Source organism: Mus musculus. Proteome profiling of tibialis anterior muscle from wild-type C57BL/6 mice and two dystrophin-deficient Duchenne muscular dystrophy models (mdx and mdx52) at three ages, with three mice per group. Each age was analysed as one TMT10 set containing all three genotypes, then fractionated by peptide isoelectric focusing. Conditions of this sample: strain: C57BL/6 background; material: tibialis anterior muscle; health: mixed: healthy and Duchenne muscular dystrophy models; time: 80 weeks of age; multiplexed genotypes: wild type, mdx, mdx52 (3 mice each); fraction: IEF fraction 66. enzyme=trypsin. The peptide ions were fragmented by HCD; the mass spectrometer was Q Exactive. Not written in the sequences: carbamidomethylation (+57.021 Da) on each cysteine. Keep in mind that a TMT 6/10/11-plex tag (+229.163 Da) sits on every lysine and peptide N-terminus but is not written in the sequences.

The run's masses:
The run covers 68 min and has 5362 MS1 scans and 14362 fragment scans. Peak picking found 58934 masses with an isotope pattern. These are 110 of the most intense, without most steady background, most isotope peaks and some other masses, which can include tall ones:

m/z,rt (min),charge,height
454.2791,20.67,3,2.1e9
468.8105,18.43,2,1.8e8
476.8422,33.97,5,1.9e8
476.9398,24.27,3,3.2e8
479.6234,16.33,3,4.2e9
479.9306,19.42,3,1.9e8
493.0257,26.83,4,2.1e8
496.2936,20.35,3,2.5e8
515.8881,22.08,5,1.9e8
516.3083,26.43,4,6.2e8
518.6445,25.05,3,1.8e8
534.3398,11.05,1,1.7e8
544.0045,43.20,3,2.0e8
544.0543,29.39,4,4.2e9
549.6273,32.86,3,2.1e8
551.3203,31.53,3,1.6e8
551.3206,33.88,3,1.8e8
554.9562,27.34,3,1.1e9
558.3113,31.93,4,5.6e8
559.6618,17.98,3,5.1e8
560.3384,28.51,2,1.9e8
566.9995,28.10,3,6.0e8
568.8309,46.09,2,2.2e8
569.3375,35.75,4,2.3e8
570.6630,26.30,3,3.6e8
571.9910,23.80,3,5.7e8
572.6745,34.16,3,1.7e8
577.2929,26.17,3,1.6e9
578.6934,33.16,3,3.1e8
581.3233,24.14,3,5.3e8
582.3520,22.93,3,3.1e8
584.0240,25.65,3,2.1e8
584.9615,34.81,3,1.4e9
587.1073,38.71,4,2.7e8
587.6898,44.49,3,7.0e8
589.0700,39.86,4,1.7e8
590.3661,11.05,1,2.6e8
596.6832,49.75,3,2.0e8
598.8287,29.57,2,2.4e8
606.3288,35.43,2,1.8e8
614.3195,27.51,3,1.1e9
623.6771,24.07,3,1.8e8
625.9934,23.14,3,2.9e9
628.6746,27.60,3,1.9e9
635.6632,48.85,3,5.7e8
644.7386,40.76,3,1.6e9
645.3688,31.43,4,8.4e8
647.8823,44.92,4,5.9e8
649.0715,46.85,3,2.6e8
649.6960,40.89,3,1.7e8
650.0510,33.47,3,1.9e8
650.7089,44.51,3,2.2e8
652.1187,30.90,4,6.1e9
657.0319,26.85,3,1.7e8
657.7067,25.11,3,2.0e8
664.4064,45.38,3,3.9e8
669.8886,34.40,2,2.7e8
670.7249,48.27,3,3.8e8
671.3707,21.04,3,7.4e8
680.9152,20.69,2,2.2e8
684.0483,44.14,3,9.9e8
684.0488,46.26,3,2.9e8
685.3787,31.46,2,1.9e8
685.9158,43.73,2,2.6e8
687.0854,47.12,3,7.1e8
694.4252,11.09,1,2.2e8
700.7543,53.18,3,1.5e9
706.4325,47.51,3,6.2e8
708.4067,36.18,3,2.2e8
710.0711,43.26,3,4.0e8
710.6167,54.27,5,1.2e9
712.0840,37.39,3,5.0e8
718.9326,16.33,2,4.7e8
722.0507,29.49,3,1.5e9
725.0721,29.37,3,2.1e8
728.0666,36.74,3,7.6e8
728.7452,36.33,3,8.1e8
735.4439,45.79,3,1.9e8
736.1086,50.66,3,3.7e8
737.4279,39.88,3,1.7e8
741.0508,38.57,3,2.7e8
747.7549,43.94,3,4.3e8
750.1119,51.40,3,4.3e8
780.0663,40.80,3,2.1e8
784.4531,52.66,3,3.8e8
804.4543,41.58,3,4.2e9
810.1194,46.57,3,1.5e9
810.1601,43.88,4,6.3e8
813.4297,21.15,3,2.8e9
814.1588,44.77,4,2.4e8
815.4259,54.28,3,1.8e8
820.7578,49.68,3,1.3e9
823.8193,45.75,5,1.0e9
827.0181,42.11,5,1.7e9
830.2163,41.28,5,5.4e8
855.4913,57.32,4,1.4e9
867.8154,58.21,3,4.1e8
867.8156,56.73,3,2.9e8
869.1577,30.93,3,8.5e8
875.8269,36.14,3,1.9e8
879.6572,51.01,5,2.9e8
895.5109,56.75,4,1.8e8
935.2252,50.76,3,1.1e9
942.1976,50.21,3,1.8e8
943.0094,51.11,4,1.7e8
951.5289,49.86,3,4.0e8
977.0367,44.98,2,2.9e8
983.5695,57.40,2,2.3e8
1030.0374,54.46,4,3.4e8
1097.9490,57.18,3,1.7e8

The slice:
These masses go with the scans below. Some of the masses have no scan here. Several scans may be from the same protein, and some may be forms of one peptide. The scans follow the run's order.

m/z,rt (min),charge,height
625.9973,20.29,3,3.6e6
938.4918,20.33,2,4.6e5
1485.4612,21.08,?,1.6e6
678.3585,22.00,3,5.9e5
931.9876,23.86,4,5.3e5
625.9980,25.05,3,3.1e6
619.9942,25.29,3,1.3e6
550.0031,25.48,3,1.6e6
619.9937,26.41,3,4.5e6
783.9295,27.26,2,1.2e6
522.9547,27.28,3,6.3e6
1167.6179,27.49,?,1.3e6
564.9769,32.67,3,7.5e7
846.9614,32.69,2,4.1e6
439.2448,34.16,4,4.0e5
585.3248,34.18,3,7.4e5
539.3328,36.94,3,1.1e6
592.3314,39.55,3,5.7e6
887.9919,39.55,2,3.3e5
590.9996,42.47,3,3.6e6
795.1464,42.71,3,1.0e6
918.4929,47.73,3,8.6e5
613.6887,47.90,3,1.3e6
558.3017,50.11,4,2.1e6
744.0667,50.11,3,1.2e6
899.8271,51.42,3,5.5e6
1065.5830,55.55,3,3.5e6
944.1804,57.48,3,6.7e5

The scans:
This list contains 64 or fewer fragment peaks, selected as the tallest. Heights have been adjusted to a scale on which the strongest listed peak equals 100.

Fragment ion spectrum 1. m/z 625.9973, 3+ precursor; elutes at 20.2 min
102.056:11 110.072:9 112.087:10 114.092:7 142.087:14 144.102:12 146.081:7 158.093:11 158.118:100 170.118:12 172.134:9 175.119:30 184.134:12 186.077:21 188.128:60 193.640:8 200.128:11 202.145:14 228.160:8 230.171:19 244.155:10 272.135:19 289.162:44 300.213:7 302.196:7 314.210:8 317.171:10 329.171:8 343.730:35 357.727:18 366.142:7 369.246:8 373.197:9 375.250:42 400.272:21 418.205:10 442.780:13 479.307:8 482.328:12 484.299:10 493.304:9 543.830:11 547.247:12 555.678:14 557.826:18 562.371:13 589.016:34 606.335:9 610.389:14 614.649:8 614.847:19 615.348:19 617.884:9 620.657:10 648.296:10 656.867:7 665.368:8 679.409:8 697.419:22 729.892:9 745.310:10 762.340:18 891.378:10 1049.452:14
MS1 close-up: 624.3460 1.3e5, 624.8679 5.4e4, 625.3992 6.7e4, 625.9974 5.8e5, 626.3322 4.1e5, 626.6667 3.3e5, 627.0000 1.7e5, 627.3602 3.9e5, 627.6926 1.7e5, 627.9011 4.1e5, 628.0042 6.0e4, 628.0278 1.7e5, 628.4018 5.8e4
Fragment ions: [(289.162, "y2"), (175.119, "y1"), (697.419, "b4-NH3"), (272.135, "y2-NH3"), (230.171, "tag ion"), (615.348, "b9²⁺ M+1"), (614.847, "b9²⁺"), (357.727, "b4²⁺"), (557.826, "b8²⁺"), (762.340, "y6"), (1049.452, "y9"), (610.389, "b3-NH3"), (442.780, "b6²⁺"), (482.328, "b2-NH3"), (547.247, "y4"), (102.056, "imm. E"), (158.093, "y1-NH3"), (891.378, "y7"), (112.087, "imm. R-NH3"), (648.296, "y5"), (418.205, "y3"), (484.299, "b7-H2O²⁺"), (745.310, "y6-NH3"), (493.304, "b7²⁺"), (606.335, "b9-NH3²⁺"), (729.892, "b11²⁺"), (665.368, "b10²⁺"), (193.640, "b1²⁺"), (314.210, "b3²⁺")]
Likeliest peptide: RLQSIGTENTEENR
Conf.: 0.99
Source protein: Fructose-bisphosphate aldolase A (Aldoa, P05064)

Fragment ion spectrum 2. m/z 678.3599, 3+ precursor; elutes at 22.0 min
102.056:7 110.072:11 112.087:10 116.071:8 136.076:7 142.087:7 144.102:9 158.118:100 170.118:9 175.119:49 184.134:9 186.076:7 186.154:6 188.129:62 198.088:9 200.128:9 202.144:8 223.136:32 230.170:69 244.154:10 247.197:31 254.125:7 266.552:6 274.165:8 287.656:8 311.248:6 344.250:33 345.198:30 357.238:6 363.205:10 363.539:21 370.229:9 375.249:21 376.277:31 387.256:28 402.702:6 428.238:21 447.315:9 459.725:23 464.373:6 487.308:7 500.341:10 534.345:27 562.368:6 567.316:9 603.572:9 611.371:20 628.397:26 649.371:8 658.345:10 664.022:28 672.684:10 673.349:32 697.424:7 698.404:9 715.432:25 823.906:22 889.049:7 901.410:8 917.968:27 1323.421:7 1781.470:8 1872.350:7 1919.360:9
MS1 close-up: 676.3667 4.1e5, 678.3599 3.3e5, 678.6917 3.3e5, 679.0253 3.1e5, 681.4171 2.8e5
Fragment ions: [(230.170, "tag ion"), (175.119, "y1"), (223.136, "y3²⁺"), (387.256, "b1"), (628.397, "b3"), (715.432, "b4"), (459.725, "y7²⁺"), (823.906, "y14²⁺"), (428.238, "y3-NH3"), (611.371, "b3-NH3"), (672.684, "precursor-NH3³⁺"), (500.341, "b2"), (112.087, "imm. R-NH3"), (698.404, "b4-NH3"), (287.656, "y4²⁺"), (901.410, "y7-NH3"), (697.424, "b4-H2O"), (102.056, "imm. E"), (402.702, "y6²⁺")]
Likeliest peptide: R[Deamidated]LQSIGTENTEENRR
Conf.: 0.90
Source protein: Fructose-bisphosphate aldolase A (Aldoa, P05064)

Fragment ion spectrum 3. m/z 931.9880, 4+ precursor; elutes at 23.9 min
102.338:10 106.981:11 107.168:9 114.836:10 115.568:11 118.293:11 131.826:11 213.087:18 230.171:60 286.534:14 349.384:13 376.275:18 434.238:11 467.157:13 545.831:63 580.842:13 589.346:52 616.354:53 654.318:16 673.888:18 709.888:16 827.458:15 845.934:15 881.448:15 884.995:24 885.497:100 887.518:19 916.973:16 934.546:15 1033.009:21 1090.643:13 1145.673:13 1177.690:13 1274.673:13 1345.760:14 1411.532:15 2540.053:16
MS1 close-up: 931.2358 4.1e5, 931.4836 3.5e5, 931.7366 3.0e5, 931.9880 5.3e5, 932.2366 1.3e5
Fragment ions: [(545.831, "b6²⁺"), (230.171, "tag ion"), (616.354, "y9²⁺"), (589.346, "b7²⁺"), (887.518, "y6"), (376.275, "y1"), (916.973, "y16²⁺"), (845.934, "y14²⁺"), (881.448, "y15²⁺"), (1345.760, "b9"), (1090.643, "b6"), (1177.690, "b7")]
Likeliest peptide: KLSSSESPAPDTGSSAASGEADTSRPGTQQK isolated at M+3
Conf.: 0.90
Source protein: Kinesin-like protein KIF21A (Kif21a, Q9QXL2)

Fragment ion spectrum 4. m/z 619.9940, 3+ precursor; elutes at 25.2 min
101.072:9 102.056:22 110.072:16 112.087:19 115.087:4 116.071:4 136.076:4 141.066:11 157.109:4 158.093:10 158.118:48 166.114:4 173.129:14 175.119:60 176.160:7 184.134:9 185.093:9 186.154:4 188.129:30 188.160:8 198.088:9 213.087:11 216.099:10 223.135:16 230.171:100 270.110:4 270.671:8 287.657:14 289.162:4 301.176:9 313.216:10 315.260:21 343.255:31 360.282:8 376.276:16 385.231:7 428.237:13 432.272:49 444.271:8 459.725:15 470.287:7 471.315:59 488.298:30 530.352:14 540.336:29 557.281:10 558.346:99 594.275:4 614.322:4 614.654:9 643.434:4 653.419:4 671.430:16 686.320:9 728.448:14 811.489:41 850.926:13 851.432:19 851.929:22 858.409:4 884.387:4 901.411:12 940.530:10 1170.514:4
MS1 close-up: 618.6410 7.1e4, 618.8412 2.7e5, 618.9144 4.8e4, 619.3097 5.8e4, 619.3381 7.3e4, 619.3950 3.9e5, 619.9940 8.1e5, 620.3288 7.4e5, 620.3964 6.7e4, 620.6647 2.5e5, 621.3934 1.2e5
Against scan 2, this peptide measures about 175.10 Da lighter. Shared peaks include scan 2's y1, y3²⁺, y4²⁺ and y7²⁺.
Fragment ions: [(230.171, "tag ion"), (558.346, "b3"), (175.119, "y1"), (471.315, "b2"), (811.489, "b6-H2O"), (343.255, "b1"), (540.336, "b3-H2O"), (102.056, "imm. E"), (315.260, "a1"), (112.087, "imm. R-NH3"), (671.430, "b4"), (223.135, "y3²⁺"), (459.725, "y7²⁺"), (287.657, "y4²⁺"), (530.352, "a3"), (728.448, "b5"), (428.237, "y3-NH3"), (901.411, "y7-NH3"), (213.087, "int(TE[Dehydrated])"), (557.281, "y4-NH3"), (216.099, "int(QS)"), (158.093, "y1-NH3"), (940.530, "b7"), (198.088, "int(QS-H2O)"), (101.072, "imm. Q"), (686.320, "y5-NH3"), (185.093, "int(TE[Dehydrated]-CO)"), (614.654, "precursor-NH3³⁺ M+1"), (643.434, "a4"), (653.419, "b4-H2O"), (1170.514, "y10-NH3"), (614.322, "precursor-NH3³⁺"), (166.114, "y2²⁺"), (157.109, "y1-H2O"), (270.110, "int(GTE[Dehydrated])"), (594.275, "y10²⁺")]
Likeliest peptide: LQSIGTE[Dehydrated]NTEENRR
Conf.: 0.50
Other candidates: LQSIGT[Dehydrated]ENTEENRR [0.40]
Same sequence; the site is what is uncertain.
Source protein: Fructose-bisphosphate aldolase A (Aldoa, P05064)

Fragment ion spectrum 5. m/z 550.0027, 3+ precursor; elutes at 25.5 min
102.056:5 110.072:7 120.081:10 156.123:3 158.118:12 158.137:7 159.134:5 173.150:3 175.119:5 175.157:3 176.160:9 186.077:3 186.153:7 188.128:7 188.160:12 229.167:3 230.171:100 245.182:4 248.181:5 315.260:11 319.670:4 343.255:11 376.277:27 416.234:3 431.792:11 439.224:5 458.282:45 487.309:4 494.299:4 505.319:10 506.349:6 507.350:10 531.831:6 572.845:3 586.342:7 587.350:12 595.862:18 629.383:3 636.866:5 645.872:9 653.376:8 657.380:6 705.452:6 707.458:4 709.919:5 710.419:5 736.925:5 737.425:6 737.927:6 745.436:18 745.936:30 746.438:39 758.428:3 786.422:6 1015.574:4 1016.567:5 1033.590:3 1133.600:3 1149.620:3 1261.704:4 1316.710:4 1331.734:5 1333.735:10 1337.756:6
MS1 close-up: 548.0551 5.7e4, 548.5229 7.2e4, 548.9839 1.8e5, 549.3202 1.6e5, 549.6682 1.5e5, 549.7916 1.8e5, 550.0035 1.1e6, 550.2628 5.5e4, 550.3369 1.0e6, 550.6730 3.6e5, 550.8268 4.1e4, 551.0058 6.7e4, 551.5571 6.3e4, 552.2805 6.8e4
Fragment ions: [(230.171, "tag ion"), (458.282, "b2"), (376.277, "y1"), (595.862, "y6²⁺"), (587.350, "y6-NH3²⁺"), (431.792, "y3²⁺"), (343.255, "b1"), (315.260, "a1"), (505.319, "y2"), (653.376, "y7²⁺"), (586.342, "b3"), (531.831, "y5²⁺"), (786.422, "b5"), (657.380, "b4"), (636.866, "b7²⁺"), (102.056, "imm. E"), (487.309, "y2-H2O"), (629.383, "a4"), (758.428, "a5")]
Likeliest peptide: LDQAEKEK
Conf.: 0.99
Source protein: MAP3K7 C-terminal-like protein (Map3k7cl, P58500)

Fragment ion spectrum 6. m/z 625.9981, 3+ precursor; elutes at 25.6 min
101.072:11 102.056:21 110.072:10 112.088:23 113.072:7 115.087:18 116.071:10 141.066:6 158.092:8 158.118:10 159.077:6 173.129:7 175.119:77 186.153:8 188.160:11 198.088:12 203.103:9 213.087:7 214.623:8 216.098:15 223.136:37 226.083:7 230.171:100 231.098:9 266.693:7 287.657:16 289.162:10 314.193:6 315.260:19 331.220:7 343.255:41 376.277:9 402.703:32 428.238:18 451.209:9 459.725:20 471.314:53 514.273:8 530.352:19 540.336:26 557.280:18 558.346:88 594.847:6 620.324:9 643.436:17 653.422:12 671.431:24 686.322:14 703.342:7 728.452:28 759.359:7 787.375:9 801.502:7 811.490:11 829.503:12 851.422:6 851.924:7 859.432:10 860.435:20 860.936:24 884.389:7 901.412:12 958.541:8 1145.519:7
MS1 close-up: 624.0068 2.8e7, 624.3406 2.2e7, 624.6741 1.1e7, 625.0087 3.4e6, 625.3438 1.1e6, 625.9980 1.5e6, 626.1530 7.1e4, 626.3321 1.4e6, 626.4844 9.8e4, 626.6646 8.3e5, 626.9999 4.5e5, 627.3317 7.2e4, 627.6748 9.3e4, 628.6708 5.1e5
Compared with scan 2, this peptide measures about 157.09 Da lighter. Shared peaks include that scan's y1, y3²⁺, y4²⁺, y6²⁺ and y7²⁺. Moved by the same mass: that scan's b2 to 343.255 (b1 here), b3 to 471.314 (b2 here), b4 to 558.346 (b3 here).
Fragment ions: [(230.171, "tag ion"), (558.346, "b3"), (175.119, "y1"), (471.314, "b2"), (343.255, "b1"), (223.136, "y3²⁺"), (402.703, "y6²⁺"), (728.452, "b5"), (540.336, "b3-H2O"), (671.431, "b4"), (112.088, "imm. R-NH3"), (102.056, "imm. E"), (459.725, "y7²⁺"), (315.260, "a1"), (530.352, "a3"), (428.238, "y3-NH3"), (557.280, "y4-NH3"), (643.436, "a4"), (287.657, "y4²⁺"), (216.098, "int(QS)"), (686.322, "y5-NH3"), (901.412, "y7-NH3"), (653.422, "b4-H2O"), (829.503, "b6"), (198.088, "int(QS-H2O)"), (811.490, "b6-H2O"), (101.072, "imm. Q"), (787.375, "y6-NH3"), (231.098, "int(TE)"), (451.209, "y7-NH3²⁺"), (620.324, "precursor-NH3³⁺"), (203.103, "int(TE-CO)"), (958.541, "b7"), (158.092, "y1-NH3"), (214.623, "y3-NH3²⁺"), (331.220, "y2"), (213.087, "int(TE-H2O)"), (801.502, "a6"), (141.066, "int(GT-H2O)"), (314.193, "y2-NH3"), (159.077, "int(GT)")]
Likeliest peptide: LQSIGTENTEENRR
Conf.: 0.99
Source protein: Fructose-bisphosphate aldolase A (Aldoa, P05064)

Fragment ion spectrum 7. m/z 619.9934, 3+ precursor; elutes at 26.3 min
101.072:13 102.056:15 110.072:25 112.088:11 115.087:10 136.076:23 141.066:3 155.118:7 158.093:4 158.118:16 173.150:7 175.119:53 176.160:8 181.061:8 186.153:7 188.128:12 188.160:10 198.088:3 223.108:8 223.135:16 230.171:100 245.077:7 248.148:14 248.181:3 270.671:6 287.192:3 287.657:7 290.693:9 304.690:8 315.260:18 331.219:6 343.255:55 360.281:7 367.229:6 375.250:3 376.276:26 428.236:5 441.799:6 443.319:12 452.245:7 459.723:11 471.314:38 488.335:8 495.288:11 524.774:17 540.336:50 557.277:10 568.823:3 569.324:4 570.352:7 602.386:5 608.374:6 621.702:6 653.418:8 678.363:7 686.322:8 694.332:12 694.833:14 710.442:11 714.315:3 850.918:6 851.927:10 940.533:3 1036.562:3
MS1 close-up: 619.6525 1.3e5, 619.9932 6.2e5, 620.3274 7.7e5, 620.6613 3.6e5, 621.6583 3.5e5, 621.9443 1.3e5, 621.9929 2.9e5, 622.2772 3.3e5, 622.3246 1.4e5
Relative to scan 6, the neutral mass is about 18.01 Da lighter. Recurring here: scan 6's b1, b2, y1, y2, y3²⁺, y4²⁺ and y7²⁺. Shifted by that mass: scan 6's b3 to 540.336, b4 to 653.418, b5 to 710.442, b7 to 940.533.
Fragment ions: [(230.171, "tag ion"), (343.255, "b1"), (175.119, "y1"), (540.336, "b3"), (471.314, "b2"), (315.260, "a1"), (223.135, "y3²⁺"), (102.056, "imm. E"), (694.833, "y12²⁺ M+1"), (101.072, "imm. Q"), (694.332, "y12²⁺"), (443.319, "a2"), (710.442, "b5"), (459.723, "y7²⁺"), (112.088, "imm. R-NH3"), (557.277, "y4-NH3"), (686.322, "y5-NH3"), (653.418, "b4"), (287.657, "y4²⁺"), (331.219, "y2"), (428.236, "y3-NH3"), (158.093, "y1-NH3"), (1036.562, "b8-H2O"), (940.533, "b7")]
Likeliest peptide: LQS[Dehydrated]IGTENTEENRR
Conf.: 0.90
Source protein: Fructose-bisphosphate aldolase A (Aldoa, P05064)

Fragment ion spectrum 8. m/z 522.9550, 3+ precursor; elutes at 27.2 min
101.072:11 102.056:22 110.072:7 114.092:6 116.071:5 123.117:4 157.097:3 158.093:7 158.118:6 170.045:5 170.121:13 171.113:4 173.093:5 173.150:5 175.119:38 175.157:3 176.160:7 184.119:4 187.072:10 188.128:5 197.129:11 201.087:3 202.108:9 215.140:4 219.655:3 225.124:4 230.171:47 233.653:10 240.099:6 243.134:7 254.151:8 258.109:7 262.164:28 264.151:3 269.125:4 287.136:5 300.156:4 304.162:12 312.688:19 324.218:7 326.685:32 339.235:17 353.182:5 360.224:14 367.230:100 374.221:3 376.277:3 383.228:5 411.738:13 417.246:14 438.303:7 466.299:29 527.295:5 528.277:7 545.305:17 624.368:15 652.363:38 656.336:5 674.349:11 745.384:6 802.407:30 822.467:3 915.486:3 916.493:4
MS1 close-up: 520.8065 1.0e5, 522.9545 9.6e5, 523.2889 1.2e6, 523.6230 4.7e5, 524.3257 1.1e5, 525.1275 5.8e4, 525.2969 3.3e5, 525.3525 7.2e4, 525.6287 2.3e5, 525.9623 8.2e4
Fragment ions: [(367.230, "b1"), (230.171, "tag ion"), (175.119, "y1"), (652.363, "b4"), (326.685, "b4²⁺"), (802.407, "y7"), (466.299, "b2"), (262.164, "b3²⁺"), (102.056, "imm. E"), (339.235, "a1"), (545.305, "y4"), (624.368, "a4"), (417.246, "y3"), (411.738, "b6²⁺"), (304.162, "y2"), (674.349, "y5"), (101.072, "imm. Q"), (187.072, "int(GE)"), (233.653, "b2²⁺"), (158.093, "y1-NH3"), (438.303, "a2"), (243.134, "int(EL)"), (110.072, "imm. H"), (258.109, "int(EQ)"), (528.277, "y4-NH3"), (240.099, "int(EQ-H2O)"), (745.384, "y6"), (656.336, "y5-H2O"), (383.228, "b5²⁺"), (527.295, "y4-H2O"), (173.093, "int(AE-CO)"), (287.136, "y2-NH3"), (184.119, "b1²⁺"), (225.124, "int(EL-H2O)"), (215.140, "int(EL-CO)"), (300.156, "int(GEL)"), (171.113, "int(LG)"), (157.097, "int(VG)"), (264.151, "y4-H2O²⁺"), (822.467, "b6"), (915.486, "y8"), (201.087, "int(AE)"), (374.221, "b5-H2O²⁺")]
Likeliest peptide: HVGELGAEQLER
Conf.: 0.99
Source protein: Kelch-like protein 21 (Klhl21, Q3U410)

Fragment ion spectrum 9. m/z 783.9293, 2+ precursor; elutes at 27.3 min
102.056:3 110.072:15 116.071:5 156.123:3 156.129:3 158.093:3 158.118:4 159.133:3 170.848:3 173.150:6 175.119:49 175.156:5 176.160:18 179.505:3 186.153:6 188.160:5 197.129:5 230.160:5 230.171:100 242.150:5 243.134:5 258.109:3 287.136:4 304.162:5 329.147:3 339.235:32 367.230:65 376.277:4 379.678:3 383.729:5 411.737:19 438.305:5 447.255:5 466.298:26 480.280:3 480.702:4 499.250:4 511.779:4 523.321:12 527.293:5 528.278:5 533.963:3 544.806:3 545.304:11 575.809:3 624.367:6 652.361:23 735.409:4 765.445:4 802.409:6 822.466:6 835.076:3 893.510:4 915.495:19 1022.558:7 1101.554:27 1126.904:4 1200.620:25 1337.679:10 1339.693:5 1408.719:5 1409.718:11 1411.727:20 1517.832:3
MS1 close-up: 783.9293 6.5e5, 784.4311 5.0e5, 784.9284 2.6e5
The same neutral mass as scan 8, at another charge and at about the same time. Shared peaks include that scan's b4, b6, b6²⁺, y1, y2, y4, y7 and y8.
Fragment ions: [(230.171, "tag ion"), (367.230, "b1"), (175.119, "y1"), (339.235, "a1"), (1101.554, "y10"), (466.298, "b2"), (1200.620, "y11"), (652.361, "b4"), (411.737, "b6²⁺"), (915.495, "y8"), (110.072, "imm. H"), (523.321, "b3"), (545.304, "y4"), (1022.558, "b8"), (624.367, "a4"), (802.409, "y7"), (822.466, "b6"), (438.305, "a2"), (528.278, "y4-NH3"), (527.293, "y4-H2O"), (243.134, "int(EL)"), (304.162, "y2"), (447.255, "b7²⁺"), (242.150, "int(QL)"), (511.779, "b8²⁺"), (765.445, "b5"), (287.136, "y2-NH3"), (893.510, "b7"), (575.809, "b9²⁺"), (258.109, "int(EQ)"), (158.093, "y1-NH3"), (329.147, "int(AEQ)"), (102.056, "imm. E")]
Likeliest peptide: HVGELGAEQLER
Conf.: 0.99
Source protein: Kelch-like protein 21 (Klhl21, Q3U410)

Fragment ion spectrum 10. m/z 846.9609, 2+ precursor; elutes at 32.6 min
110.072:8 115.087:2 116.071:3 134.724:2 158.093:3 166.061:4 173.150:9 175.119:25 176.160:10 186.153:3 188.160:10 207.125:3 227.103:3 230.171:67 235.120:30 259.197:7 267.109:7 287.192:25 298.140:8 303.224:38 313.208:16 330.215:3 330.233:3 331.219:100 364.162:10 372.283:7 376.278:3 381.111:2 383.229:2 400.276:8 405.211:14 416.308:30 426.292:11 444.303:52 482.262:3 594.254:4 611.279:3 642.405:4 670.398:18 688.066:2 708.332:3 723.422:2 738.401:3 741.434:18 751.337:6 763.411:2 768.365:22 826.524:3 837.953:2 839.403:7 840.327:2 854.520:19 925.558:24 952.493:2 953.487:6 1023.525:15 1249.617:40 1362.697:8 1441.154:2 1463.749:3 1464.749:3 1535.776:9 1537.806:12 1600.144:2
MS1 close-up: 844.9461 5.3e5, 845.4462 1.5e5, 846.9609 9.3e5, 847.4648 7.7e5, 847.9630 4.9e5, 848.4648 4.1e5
Fragment ions: [(331.219, "b1"), (230.171, "tag ion"), (444.303, "b2"), (1249.617, "y11"), (303.224, "a1"), (416.308, "a2"), (235.120, "int(PH)"), (175.119, "y1"), (925.558, "b7"), (768.365, "y6"), (854.520, "b6"), (741.434, "b5"), (670.398, "b4"), (1023.525, "y9"), (405.211, "y3"), (426.292, "b2-H2O"), (364.162, "int(PHE)"), (1362.697, "y12"), (298.140, "int(PEA)"), (110.072, "imm. H"), (839.403, "y7"), (267.109, "int(HE)"), (751.337, "y6-NH3"), (594.254, "int(PHETE)"), (642.405, "a4"), (227.103, "int(PE)"), (207.125, "int(PH-CO)"), (158.093, "y1-NH3"), (482.262, "int(PEALA)"), (826.524, "a6"), (723.422, "b5-H2O"), (952.493, "y8"), (837.953, "precursor-H2O²⁺")]
Likeliest peptide: TLPEALAPHETER
Conf.: 0.99
Source protein: NAD-dependent protein deacylase sirtuin-5, mitochondrial (Sirt5, Q8K2C6)

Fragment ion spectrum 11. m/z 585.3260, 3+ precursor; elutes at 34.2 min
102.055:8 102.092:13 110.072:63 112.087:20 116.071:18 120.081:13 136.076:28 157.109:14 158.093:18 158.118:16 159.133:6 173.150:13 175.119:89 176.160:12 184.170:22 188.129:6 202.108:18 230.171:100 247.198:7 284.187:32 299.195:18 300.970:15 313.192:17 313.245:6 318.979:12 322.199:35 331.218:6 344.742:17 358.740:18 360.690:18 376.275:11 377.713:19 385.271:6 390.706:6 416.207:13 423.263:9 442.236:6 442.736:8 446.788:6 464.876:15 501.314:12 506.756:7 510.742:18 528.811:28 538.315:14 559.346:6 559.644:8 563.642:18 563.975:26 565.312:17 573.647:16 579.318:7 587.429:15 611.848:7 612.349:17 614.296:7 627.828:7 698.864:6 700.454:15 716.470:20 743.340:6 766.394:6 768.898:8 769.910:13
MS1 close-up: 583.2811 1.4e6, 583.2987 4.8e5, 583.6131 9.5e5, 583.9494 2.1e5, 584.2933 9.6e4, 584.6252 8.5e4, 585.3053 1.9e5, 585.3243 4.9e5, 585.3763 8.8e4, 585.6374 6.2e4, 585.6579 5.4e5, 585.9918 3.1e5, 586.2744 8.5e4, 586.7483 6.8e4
Fragment ions: [(230.171, "tag ion"), (175.119, "y1"), (112.087, "imm. R-NH3"), (716.470, "b2"), (158.093, "y1-NH3"), (510.742, "y9-H2O²⁺"), (358.740, "b2²⁺"), (612.349, "y6-NH3"), (587.429, "b1"), (157.109, "y1-H2O"), (501.314, "y5"), (423.263, "b3²⁺"), (102.055, "imm. E"), (506.756, "b4²⁺"), (579.318, "precursor-H2O³⁺")]
Likeliest peptide: KEEELQAALAR and a potassium ion in place of a proton (+37.956 Da), position not fixed by the fragments
Conf.: 0.90
Source protein: Myosin-9 (Myh9, Q8VDD5) (or a close relative)

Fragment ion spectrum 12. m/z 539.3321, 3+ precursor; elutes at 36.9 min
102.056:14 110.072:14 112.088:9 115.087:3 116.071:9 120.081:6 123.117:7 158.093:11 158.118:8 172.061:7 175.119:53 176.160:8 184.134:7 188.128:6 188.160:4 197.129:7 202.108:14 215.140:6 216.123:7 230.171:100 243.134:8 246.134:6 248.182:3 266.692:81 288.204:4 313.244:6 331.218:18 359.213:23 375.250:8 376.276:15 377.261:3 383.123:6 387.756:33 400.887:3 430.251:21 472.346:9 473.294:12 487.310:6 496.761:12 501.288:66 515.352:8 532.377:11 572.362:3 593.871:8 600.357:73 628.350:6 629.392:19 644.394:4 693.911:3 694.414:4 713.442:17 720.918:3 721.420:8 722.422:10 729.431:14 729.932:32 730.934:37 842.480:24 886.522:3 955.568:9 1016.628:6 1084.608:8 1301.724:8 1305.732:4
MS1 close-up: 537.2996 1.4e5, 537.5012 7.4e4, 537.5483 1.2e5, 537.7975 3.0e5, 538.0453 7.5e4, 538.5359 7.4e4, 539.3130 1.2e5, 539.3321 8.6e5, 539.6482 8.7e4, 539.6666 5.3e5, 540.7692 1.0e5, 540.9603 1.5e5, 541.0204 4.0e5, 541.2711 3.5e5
Fragment ions: [(230.171, "tag ion"), (266.692, "y2²⁺"), (600.357, "b4"), (501.288, "b3"), (175.119, "y1"), (387.756, "y4²⁺"), (842.480, "b6"), (359.213, "b1"), (430.251, "b2"), (629.392, "y9²⁺"), (331.218, "y3²⁺"), (713.442, "b5"), (729.431, "int(ELEK)"), (102.056, "imm. E"), (473.294, "a3"), (532.377, "y2"), (158.093, "y1-NH3"), (955.568, "b7"), (112.088, "imm. R-NH3"), (1084.608, "b8"), (593.871, "y8²⁺"), (515.352, "y2-NH3"), (243.134, "int(LE)"), (487.310, "int(EK)"), (215.140, "int(LE-CO)"), (1016.628, "y6"), (644.394, "y3-NH3"), (572.362, "a4"), (886.522, "y5-NH3")]
Likeliest peptide: EAAVLELEKR
Conf.: 0.99
Source protein: Tyrosine-protein kinase Fer (Fer, P70451)

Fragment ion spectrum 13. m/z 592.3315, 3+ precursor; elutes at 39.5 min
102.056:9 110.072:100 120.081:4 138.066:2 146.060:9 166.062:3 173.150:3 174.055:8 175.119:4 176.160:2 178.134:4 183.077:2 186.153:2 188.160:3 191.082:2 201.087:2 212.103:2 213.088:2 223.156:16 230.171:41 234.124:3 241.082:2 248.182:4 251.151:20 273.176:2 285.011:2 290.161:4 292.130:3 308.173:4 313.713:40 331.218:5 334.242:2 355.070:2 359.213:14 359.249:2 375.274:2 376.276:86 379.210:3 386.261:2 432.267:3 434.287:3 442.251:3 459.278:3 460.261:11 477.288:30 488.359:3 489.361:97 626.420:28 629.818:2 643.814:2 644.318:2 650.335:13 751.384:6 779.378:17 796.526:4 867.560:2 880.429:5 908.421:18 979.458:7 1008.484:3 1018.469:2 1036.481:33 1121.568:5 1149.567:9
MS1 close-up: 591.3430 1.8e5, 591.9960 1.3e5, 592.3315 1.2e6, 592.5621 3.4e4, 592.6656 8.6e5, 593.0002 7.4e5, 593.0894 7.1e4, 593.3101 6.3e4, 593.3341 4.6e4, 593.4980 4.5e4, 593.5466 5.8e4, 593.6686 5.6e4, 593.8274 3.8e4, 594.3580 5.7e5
Fragment ions: [(110.072, "imm. H"), (489.361, "y2"), (376.276, "y1"), (230.171, "tag ion"), (313.713, "y3²⁺"), (1036.481, "b7"), (626.420, "y3"), (251.151, "int(LH)"), (908.421, "b5"), (779.378, "b4"), (223.156, "int(LH-CO)"), (359.213, "b1"), (650.335, "b3"), (460.261, "b2"), (102.056, "imm. E"), (1149.567, "b8"), (979.458, "b6"), (751.384, "a4"), (331.218, "a1"), (880.429, "a5"), (1121.568, "a8"), (796.526, "y5"), (308.173, "int(GLH)"), (434.287, "y6²⁺"), (379.210, "int(AGLH)"), (1008.484, "a7"), (432.267, "a2"), (442.251, "b2-H2O"), (292.130, "int(TW[Trp->Kynurenin])"), (183.077, "int(EA-H2O)"), (867.560, "y6"), (359.249, "y1-NH3"), (1018.469, "b7-H2O"), (644.318, "b9²⁺ M+1"), (201.087, "int(EA)"), (643.814, "b9²⁺")]
Likeliest peptide: ETW[Trp->Kynurenin]EEAGLHLK
Conf.: 0.90
Source protein: Nucleotide triphosphate diphosphatase NUDT15 (Nudt15, Q8BG93)

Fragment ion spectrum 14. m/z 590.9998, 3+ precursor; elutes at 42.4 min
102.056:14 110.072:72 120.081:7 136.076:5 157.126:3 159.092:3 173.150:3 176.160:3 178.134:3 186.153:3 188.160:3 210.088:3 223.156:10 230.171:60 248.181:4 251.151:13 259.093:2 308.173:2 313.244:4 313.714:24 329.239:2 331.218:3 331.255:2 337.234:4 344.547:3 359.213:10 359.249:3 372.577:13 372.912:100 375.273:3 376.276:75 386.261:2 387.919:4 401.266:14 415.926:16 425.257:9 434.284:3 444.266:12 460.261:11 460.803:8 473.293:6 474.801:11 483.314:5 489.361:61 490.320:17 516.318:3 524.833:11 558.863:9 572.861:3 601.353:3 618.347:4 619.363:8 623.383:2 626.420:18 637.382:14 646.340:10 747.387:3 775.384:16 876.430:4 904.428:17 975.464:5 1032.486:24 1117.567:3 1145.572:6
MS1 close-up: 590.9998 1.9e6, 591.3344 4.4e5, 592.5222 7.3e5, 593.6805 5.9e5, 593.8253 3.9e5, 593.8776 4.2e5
Against scan 13, this peptide measures about 4.00 Da lighter. The peaks in common include scan 13's b1, b2, y1, y2, y3, y3²⁺ and y6²⁺. Moved by the same mass: that scan's b3 to 646.340, b4 to 775.384, b5 to 904.428, b6 to 975.464, b7 to 1032.486.
Fragment ions: [(376.276, "y1"), (110.072, "imm. H"), (489.361, "y2"), (230.171, "tag ion"), (313.714, "y3²⁺"), (1032.486, "b7"), (626.420, "y3"), (904.428, "b5"), (775.384, "b4"), (102.056, "imm. E"), (251.151, "int(LH)"), (460.261, "b2"), (223.156, "int(LH-CO)"), (646.340, "b3"), (359.213, "b1"), (1145.572, "b8"), (975.464, "b6"), (618.347, "a3"), (876.430, "a5"), (331.218, "a1"), (359.249, "y1-NH3"), (434.284, "y6²⁺"), (747.387, "a4"), (159.092, "imm. W"), (308.173, "int(GLH)"), (259.093, "int(EE)")]
Likeliest peptide: ETWEEAGLHLK
Conf.: 0.99
Source protein: Nucleotide triphosphate diphosphatase NUDT15 (Nudt15, Q8BG93)

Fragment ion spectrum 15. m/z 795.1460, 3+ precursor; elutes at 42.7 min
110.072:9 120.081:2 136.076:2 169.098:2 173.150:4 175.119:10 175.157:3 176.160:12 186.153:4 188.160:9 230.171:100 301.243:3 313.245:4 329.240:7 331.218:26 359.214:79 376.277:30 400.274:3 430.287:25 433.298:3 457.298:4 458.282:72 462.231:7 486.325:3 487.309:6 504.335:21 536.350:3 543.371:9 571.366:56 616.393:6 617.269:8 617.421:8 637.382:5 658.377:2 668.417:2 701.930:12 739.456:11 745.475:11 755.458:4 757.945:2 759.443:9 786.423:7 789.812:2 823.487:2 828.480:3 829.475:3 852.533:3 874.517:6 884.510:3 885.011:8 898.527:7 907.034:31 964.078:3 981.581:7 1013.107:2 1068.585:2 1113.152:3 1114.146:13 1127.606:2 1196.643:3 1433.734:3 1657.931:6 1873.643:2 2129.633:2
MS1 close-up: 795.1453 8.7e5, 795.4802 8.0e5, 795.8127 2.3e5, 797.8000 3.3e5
Fragment ions: [(230.171, "tag ion"), (359.214, "b1"), (458.282, "b2"), (571.366, "b3"), (907.034, "y12²⁺"), (376.277, "y1"), (331.218, "a1"), (430.287, "a2"), (504.335, "y2"), (701.930, "y8²⁺"), (745.475, "y4"), (739.456, "b5"), (543.371, "a3"), (617.421, "y3"), (981.581, "b7"), (898.527, "y12-NH3²⁺"), (616.393, "y6²⁺"), (874.517, "y5"), (487.309, "y2-NH3"), (755.458, "b10²⁺"), (852.533, "b6"), (486.325, "y2-H2O"), (668.417, "b4"), (169.098, "int(PA)"), (1013.107, "y14²⁺"), (658.377, "int(EGNK)")]
Likeliest peptide: EVLPALEGNKEQIQK
Conf.: 0.99
Source protein: Prefoldin subunit 2 (Pfdn2, O70591)

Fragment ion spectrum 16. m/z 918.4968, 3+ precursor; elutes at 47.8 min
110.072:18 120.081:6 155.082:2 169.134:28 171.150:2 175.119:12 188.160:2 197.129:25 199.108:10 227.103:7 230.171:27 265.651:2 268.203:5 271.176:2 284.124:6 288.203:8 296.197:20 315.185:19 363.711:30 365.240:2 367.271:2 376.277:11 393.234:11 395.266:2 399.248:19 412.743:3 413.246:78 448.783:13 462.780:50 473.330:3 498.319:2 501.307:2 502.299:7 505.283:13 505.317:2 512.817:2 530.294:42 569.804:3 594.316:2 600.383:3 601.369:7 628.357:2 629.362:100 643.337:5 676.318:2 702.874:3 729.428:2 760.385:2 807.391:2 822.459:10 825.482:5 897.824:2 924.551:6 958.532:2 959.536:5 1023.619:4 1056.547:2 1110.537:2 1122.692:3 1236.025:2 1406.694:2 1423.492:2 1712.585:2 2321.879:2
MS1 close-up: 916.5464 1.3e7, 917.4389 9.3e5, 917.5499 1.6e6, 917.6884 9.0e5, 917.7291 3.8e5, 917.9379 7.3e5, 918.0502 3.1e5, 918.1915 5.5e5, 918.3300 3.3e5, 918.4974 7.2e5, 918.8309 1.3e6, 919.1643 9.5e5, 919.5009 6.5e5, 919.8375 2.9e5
Fragment ions: [(629.362, "b3"), (413.246, "b5²⁺"), (462.780, "b6²⁺"), (530.294, "b2"), (363.711, "b4²⁺"), (169.134, "int(VP-CO)"), (230.171, "tag ion"), (197.129, "int(VP)"), (296.197, "int(VPV)"), (315.185, "b3²⁺"), (110.072, "imm. H"), (175.119, "y1"), (393.234, "b1"), (199.108, "int(PE-CO)"), (288.203, "y2"), (601.369, "a3"), (502.299, "a2"), (227.103, "int(PE)"), (924.551, "b6"), (284.124, "int(PEG)"), (825.482, "b5"), (1023.619, "b7"), (600.383, "y5"), (1122.692, "b8"), (365.240, "a1"), (958.532, "y8"), (265.651, "b2²⁺"), (395.266, "int(VPVV)"), (271.176, "y2-NH3"), (807.391, "y15-H2O²⁺"), (729.428, "y6")]
Likeliest peptide: YHVPVVVVPEGSTSDTQEQAILR
Conf.: 0.99
Source protein: Dolichyl-diphosphooligosaccharide--protein glycosyltransferase subunit 2 (Rpn2, Q9DBG6)

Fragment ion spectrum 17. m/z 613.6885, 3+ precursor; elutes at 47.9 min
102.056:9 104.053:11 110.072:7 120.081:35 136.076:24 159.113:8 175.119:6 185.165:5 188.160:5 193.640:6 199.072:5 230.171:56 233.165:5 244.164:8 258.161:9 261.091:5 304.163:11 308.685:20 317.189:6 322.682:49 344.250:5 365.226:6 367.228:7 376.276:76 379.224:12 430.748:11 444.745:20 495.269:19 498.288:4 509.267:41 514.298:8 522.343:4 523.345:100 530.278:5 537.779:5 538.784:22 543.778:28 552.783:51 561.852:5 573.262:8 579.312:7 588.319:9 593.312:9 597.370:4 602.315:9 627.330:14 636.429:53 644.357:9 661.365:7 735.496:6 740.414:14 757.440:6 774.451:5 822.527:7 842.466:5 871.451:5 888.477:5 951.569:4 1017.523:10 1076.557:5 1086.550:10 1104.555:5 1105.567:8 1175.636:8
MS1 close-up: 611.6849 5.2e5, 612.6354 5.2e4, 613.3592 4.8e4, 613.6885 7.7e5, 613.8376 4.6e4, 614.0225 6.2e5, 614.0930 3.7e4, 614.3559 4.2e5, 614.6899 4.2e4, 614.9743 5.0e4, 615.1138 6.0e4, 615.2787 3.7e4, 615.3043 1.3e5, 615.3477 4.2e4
Fragment ions: [(523.345, "y2"), (376.276, "y1"), (230.171, "tag ion"), (636.429, "y3"), (552.783, "b7²⁺"), (322.682, "b3²⁺"), (509.267, "b6²⁺"), (120.081, "imm. F"), (543.778, "b7-H2O²⁺"), (444.745, "b5²⁺"), (740.414, "b4-NH3"), (627.330, "b3-NH3"), (379.224, "b4²⁺"), (104.053, "imm. M"), (1086.550, "b7-H2O"), (1017.523, "b6"), (258.161, "b2²⁺"), (644.357, "b3"), (102.056, "imm. E"), (602.315, "b8²⁺"), (593.312, "b8-H2O²⁺"), (822.527, "y5"), (757.440, "b4"), (193.640, "b1²⁺"), (735.496, "y4"), (1104.555, "b7"), (1076.557, "a7"), (888.477, "b5"), (871.451, "b5-NH3"), (261.091, "int(ME)"), (951.569, "y6"), (498.288, "b2-NH3")]
Likeliest peptide: REEIMESVLFK
Conf.: 0.99
Source protein: Ataxin-2 (Atxn2, O70305)

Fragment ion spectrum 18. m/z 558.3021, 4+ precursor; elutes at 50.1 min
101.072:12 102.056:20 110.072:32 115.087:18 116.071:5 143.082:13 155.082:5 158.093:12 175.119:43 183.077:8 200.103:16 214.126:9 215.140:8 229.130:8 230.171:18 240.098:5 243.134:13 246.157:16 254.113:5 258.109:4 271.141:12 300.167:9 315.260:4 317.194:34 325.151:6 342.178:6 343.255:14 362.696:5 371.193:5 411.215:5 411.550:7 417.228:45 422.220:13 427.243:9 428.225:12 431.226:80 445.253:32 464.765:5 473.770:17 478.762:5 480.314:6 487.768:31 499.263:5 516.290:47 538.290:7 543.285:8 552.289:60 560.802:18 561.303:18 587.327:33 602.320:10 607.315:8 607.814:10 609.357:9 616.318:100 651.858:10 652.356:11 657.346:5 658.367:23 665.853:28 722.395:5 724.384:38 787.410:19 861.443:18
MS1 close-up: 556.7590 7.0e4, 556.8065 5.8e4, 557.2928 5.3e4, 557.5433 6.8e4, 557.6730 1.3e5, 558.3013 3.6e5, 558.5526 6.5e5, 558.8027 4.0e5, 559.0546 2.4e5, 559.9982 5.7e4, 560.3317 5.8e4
Fragment ions: [(616.318, "b8²⁺"), (431.226, "b5²⁺"), (552.289, "b7²⁺"), (516.290, "y5"), (175.119, "y1"), (724.384, "b4"), (317.194, "y3"), (587.327, "y6"), (110.072, "imm. H"), (445.253, "y4"), (487.768, "b6²⁺"), (665.853, "b9²⁺"), (658.367, "y7"), (102.056, "imm. E"), (787.410, "y8"), (861.443, "b5"), (115.087, "int(AA-CO)"), (230.171, "tag ion"), (200.103, "int(AQ)"), (246.157, "y2"), (343.255, "b1"), (243.134, "int(LE)"), (143.082, "int(AA)"), (422.220, "b5-H2O²⁺"), (101.072, "imm. Q"), (271.141, "int(AAQ)"), (158.093, "y1-NH3"), (428.225, "y4-NH3"), (607.814, "b8-H2O²⁺ M+1"), (300.167, "y3-NH3"), (427.243, "y4-H2O"), (609.357, "b3"), (229.130, "y2-NH3"), (543.285, "b7-H2O²⁺"), (215.140, "int(LE-CO)"), (607.315, "b8-H2O²⁺"), (411.550, "b8³⁺ M+1"), (480.314, "b2"), (342.178, "int(AAAQ)"), (411.215, "b8³⁺"), (657.346, "b9-NH3²⁺"), (722.395, "b10²⁺"), (499.263, "y5-NH3"), (478.762, "b6-H2O²⁺"), (371.193, "int(LEQ)"), (240.098, "int(EQ-H2O)"), (362.696, "b4²⁺"), (315.260, "a1"), (258.109, "int(EQ)")]
Likeliest peptide: LHEDHLEQVLEAAAQAAR
Conf.: 0.99
Source protein: Exosome complex component RRP41 (Exosc4, Q921I9)

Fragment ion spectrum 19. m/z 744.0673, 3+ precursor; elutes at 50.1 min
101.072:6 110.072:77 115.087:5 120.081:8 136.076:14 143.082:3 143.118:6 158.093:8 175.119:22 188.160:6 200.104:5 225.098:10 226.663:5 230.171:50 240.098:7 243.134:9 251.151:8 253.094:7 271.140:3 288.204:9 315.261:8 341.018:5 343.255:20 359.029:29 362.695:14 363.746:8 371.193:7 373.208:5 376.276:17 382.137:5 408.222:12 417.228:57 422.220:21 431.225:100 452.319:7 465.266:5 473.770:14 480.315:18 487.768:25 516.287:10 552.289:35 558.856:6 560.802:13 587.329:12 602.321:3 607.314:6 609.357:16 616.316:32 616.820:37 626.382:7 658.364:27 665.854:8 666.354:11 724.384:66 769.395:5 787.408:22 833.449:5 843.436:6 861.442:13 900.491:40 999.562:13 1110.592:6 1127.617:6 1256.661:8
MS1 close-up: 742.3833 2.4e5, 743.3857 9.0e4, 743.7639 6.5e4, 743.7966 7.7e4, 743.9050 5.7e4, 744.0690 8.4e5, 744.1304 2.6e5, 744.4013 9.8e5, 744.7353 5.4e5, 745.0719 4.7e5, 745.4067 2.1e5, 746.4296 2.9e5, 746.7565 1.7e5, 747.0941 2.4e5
Same neutral mass as scan 18, in a different charge state and at about the same time. The peaks in common include scan 18's b7²⁺, b8²⁺, b9²⁺, y1, y5, y6, y7 and y8.
Fragment ions: [(431.225, "b5²⁺"), (110.072, "imm. H"), (724.384, "b4"), (230.171, "tag ion"), (900.491, "y9"), (616.820, "b8²⁺ M+1"), (552.289, "b7²⁺"), (616.316, "b8²⁺"), (658.364, "y7"), (487.768, "b6²⁺"), (787.408, "y8"), (175.119, "y1"), (422.220, "b5-H2O²⁺"), (343.255, "b1"), (480.315, "b2"), (609.357, "b3"), (362.695, "b4²⁺"), (999.562, "y10"), (861.442, "b5"), (587.329, "y6"), (666.354, "b9²⁺ M+1"), (225.098, "int(DH-CO)"), (516.287, "y5"), (243.134, "int(LE)"), (158.093, "y1-NH3"), (315.261, "a1"), (665.854, "b9²⁺"), (1256.661, "y12"), (251.151, "int(HL)"), (371.193, "int(LEQ)"), (452.319, "a2"), (253.094, "int(DH)"), (101.072, "imm. Q"), (1110.592, "y11-NH3"), (1127.617, "y11"), (607.314, "b8-H2O²⁺"), (843.436, "b5-H2O"), (769.395, "y8-H2O"), (200.104, "int(AQ)"), (833.449, "a5"), (382.137, "int(HED)"), (115.087, "int(AA-CO)"), (143.082, "int(AA)"), (271.140, "int(AAQ)")]
Likeliest peptide: LHEDHLEQVLEAAAQAAR
Conf.: 0.99
Source protein: Exosome complex component RRP41 (Exosc4, Q921I9)

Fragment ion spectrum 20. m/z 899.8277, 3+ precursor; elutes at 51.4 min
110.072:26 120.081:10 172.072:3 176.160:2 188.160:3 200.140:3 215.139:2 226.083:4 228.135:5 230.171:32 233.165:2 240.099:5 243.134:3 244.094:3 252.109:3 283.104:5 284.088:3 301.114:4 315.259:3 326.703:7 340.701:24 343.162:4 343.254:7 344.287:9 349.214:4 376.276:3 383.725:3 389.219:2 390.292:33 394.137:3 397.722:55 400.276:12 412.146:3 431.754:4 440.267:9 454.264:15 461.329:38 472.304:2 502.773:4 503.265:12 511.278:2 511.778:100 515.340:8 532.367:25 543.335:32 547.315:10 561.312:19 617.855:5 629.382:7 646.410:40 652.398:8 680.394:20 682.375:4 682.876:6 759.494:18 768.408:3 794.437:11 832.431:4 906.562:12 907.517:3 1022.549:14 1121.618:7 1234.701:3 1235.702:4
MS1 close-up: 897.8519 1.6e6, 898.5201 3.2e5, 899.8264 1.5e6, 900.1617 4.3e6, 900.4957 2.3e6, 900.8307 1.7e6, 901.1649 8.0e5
Fragment ions: no ion series assigned
Likeliest peptide: no peptide assigned

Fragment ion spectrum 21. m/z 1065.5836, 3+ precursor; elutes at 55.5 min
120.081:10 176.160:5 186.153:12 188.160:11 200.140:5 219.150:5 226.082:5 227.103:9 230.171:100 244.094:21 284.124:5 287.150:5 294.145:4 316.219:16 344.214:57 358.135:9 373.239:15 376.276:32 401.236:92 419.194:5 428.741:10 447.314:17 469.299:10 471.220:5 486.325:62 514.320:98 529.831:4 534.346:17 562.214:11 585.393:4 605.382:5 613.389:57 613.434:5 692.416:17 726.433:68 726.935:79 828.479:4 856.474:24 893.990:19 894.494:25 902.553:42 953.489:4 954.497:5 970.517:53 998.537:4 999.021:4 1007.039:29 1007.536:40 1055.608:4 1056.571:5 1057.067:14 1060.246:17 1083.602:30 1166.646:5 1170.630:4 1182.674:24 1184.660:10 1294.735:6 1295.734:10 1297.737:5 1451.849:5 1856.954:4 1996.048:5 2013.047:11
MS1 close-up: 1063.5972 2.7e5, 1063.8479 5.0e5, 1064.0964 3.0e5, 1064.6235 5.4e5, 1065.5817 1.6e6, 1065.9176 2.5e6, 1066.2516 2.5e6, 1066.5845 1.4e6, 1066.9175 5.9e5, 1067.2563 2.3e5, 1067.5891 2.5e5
Fragment ions: [(230.171, "tag ion"), (514.320, "b3"), (401.236, "b2"), (726.935, "y11²⁺ M+1"), (726.433, "y11²⁺"), (486.325, "a3"), (344.214, "b1"), (613.389, "b4"), (970.517, "b7"), (902.553, "y7"), (1007.536, "y16²⁺ M+1"), (376.276, "y1"), (1083.602, "b8"), (1007.039, "y16²⁺"), (894.494, "y14²⁺ M+1"), (856.474, "b6"), (1182.674, "b9"), (244.094, "int(NE)"), (893.990, "y14²⁺"), (534.346, "y3"), (692.416, "y5"), (447.314, "y2"), (316.219, "a1"), (373.239, "a2"), (562.214, "int(PEGYD)"), (120.081, "imm. F"), (358.135, "int(NEN)"), (227.103, "int(PE)"), (226.082, "int(NE-H2O)"), (284.124, "int(PEG)"), (1056.571, "y17²⁺"), (605.382, "y4"), (1451.849, "y11"), (954.497, "b7-NH3 M+1"), (1996.048, "y16-NH3"), (471.220, "int(NENI)"), (828.479, "a6"), (953.489, "b7-NH3"), (585.393, "a4"), (529.831, "y8²⁺"), (1055.608, "a8")]
Likeliest peptide: NGIVNENIVPEGYDFVFRPISASAK
Conf.: 0.99
Source protein: Intermembrane lipid transfer protein VPS13A (Vps13a, Q5H8C4)

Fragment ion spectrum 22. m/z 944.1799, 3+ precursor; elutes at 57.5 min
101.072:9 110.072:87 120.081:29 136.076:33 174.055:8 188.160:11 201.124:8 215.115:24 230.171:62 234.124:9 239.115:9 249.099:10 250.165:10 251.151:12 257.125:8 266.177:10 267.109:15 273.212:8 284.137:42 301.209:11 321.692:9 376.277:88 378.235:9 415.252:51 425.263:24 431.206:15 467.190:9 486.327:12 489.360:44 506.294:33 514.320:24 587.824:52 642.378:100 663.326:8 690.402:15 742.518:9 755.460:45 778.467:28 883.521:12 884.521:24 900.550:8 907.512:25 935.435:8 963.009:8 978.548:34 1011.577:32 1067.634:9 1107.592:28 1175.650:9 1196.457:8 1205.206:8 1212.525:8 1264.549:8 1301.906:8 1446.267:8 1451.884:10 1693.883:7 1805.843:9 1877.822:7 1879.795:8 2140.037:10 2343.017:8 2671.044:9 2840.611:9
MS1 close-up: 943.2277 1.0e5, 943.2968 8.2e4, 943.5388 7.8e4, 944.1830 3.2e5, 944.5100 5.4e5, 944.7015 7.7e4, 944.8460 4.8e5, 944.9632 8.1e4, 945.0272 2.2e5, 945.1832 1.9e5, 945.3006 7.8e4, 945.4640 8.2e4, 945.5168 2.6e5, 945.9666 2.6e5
Fragment ions: [(642.378, "b4"), (376.277, "y1"), (110.072, "imm. H"), (230.171, "tag ion"), (415.252, "b2"), (755.460, "b5"), (489.360, "y2"), (978.548, "y6"), (136.076, "imm. Y"), (1011.577, "b7"), (1107.592, "y7"), (778.467, "y4"), (907.512, "y5"), (514.320, "b3"), (267.109, "int(HE)"), (690.402, "y3-NH3"), (486.327, "a3"), (883.521, "b6"), (251.151, "int(LH)"), (301.209, "b1"), (249.099, "int(HE-H2O)"), (101.072, "imm. Q"), (467.190, "int(HEAE)"), (239.115, "int(HE-CO)"), (273.212, "a1"), (257.125, "int(QQ)")]
Likeliest peptide: ANVQLQQYLADLHEAEAW[Dioxidation]IK
Conf.: 0.90
Source protein: Spectrin alpha chain, erythrocytic 1 (Spta1, P08032)

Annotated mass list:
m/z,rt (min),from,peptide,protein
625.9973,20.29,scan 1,RLQSIGTENTEENR,Aldoa
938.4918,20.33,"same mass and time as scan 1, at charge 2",RLQSIGTENTEENR,Aldoa
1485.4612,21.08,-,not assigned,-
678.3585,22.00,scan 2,R[Deamidated]LQSIGTENTEENRR,Aldoa
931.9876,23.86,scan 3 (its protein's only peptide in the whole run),KLSSSESPAPDTGSSAASGEADTSRPGTQQK isolated at M+3,Kif21a (rests on one peptide)
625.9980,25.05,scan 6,LQSIGTENTEENRR,Aldoa
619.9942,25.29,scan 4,LQSIGTE[Dehydrated]NTEENRR (site uncertain),Aldoa
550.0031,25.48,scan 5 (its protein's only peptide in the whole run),LDQAEKEK,Map3k7cl (rests on one peptide)
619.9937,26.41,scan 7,LQS[Dehydrated]IGTENTEENRR,Aldoa
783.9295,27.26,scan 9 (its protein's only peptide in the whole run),HVGELGAEQLER,Klhl21 (rests on one peptide)
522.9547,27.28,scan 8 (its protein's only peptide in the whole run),HVGELGAEQLER,Klhl21 (rests on one peptide)
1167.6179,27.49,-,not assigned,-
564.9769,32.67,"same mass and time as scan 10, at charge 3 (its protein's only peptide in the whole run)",TLPEALAPHETER,Sirt5 (rests on one peptide)
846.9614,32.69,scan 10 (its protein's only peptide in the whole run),TLPEALAPHETER,Sirt5 (rests on one peptide)
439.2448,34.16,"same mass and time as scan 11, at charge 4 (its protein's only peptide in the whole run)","KEEELQAALAR and a potassium ion in place of a proton (+37.956 Da), position not fixed by the fragments",Myh9 (or a close relative) (rests on one peptide)
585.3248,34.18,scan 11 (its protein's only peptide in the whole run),"KEEELQAALAR and a potassium ion in place of a proton (+37.956 Da), position not fixed by the fragments",Myh9 (or a close relative) (rests on one peptide)
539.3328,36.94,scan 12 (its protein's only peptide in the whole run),EAAVLELEKR,Fer (rests on one peptide)
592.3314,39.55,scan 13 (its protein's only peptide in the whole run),ETW[Trp->Kynurenin]EEAGLHLK,Nudt15 (rests on one peptide)
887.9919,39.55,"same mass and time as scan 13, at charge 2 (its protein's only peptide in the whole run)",ETW[Trp->Kynurenin]EEAGLHLK,Nudt15 (rests on one peptide)
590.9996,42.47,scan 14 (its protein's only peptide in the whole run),ETWEEAGLHLK,Nudt15 (rests on one peptide)
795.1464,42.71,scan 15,EVLPALEGNKEQIQK,Pfdn2
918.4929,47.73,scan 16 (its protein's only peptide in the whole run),YHVPVVVVPEGSTSDTQEQAILR,Rpn2 (rests on one peptide)
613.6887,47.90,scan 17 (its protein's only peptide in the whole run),REEIMESVLFK,Atxn2 (rests on one peptide)
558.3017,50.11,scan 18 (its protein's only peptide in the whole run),LHEDHLEQVLEAAAQAAR,Exosc4 (rests on one peptide)
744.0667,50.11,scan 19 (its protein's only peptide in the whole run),LHEDHLEQVLEAAAQAAR,Exosc4 (rests on one peptide)
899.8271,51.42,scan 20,not assigned,-
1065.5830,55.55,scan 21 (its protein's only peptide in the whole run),NGIVNENIVPEGYDFVFRPISASAK,Vps13a (rests on one peptide)
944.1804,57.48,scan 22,ANVQLQQYLADLHEAEAW[Dioxidation]IK,Spta1

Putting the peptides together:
- Scans 1, 2, 4, 6 and 7: 3 peptides of Fructose-bisphosphate aldolase A (Aldoa, P05064). These scans cover residues 43-57 of its 364 residues.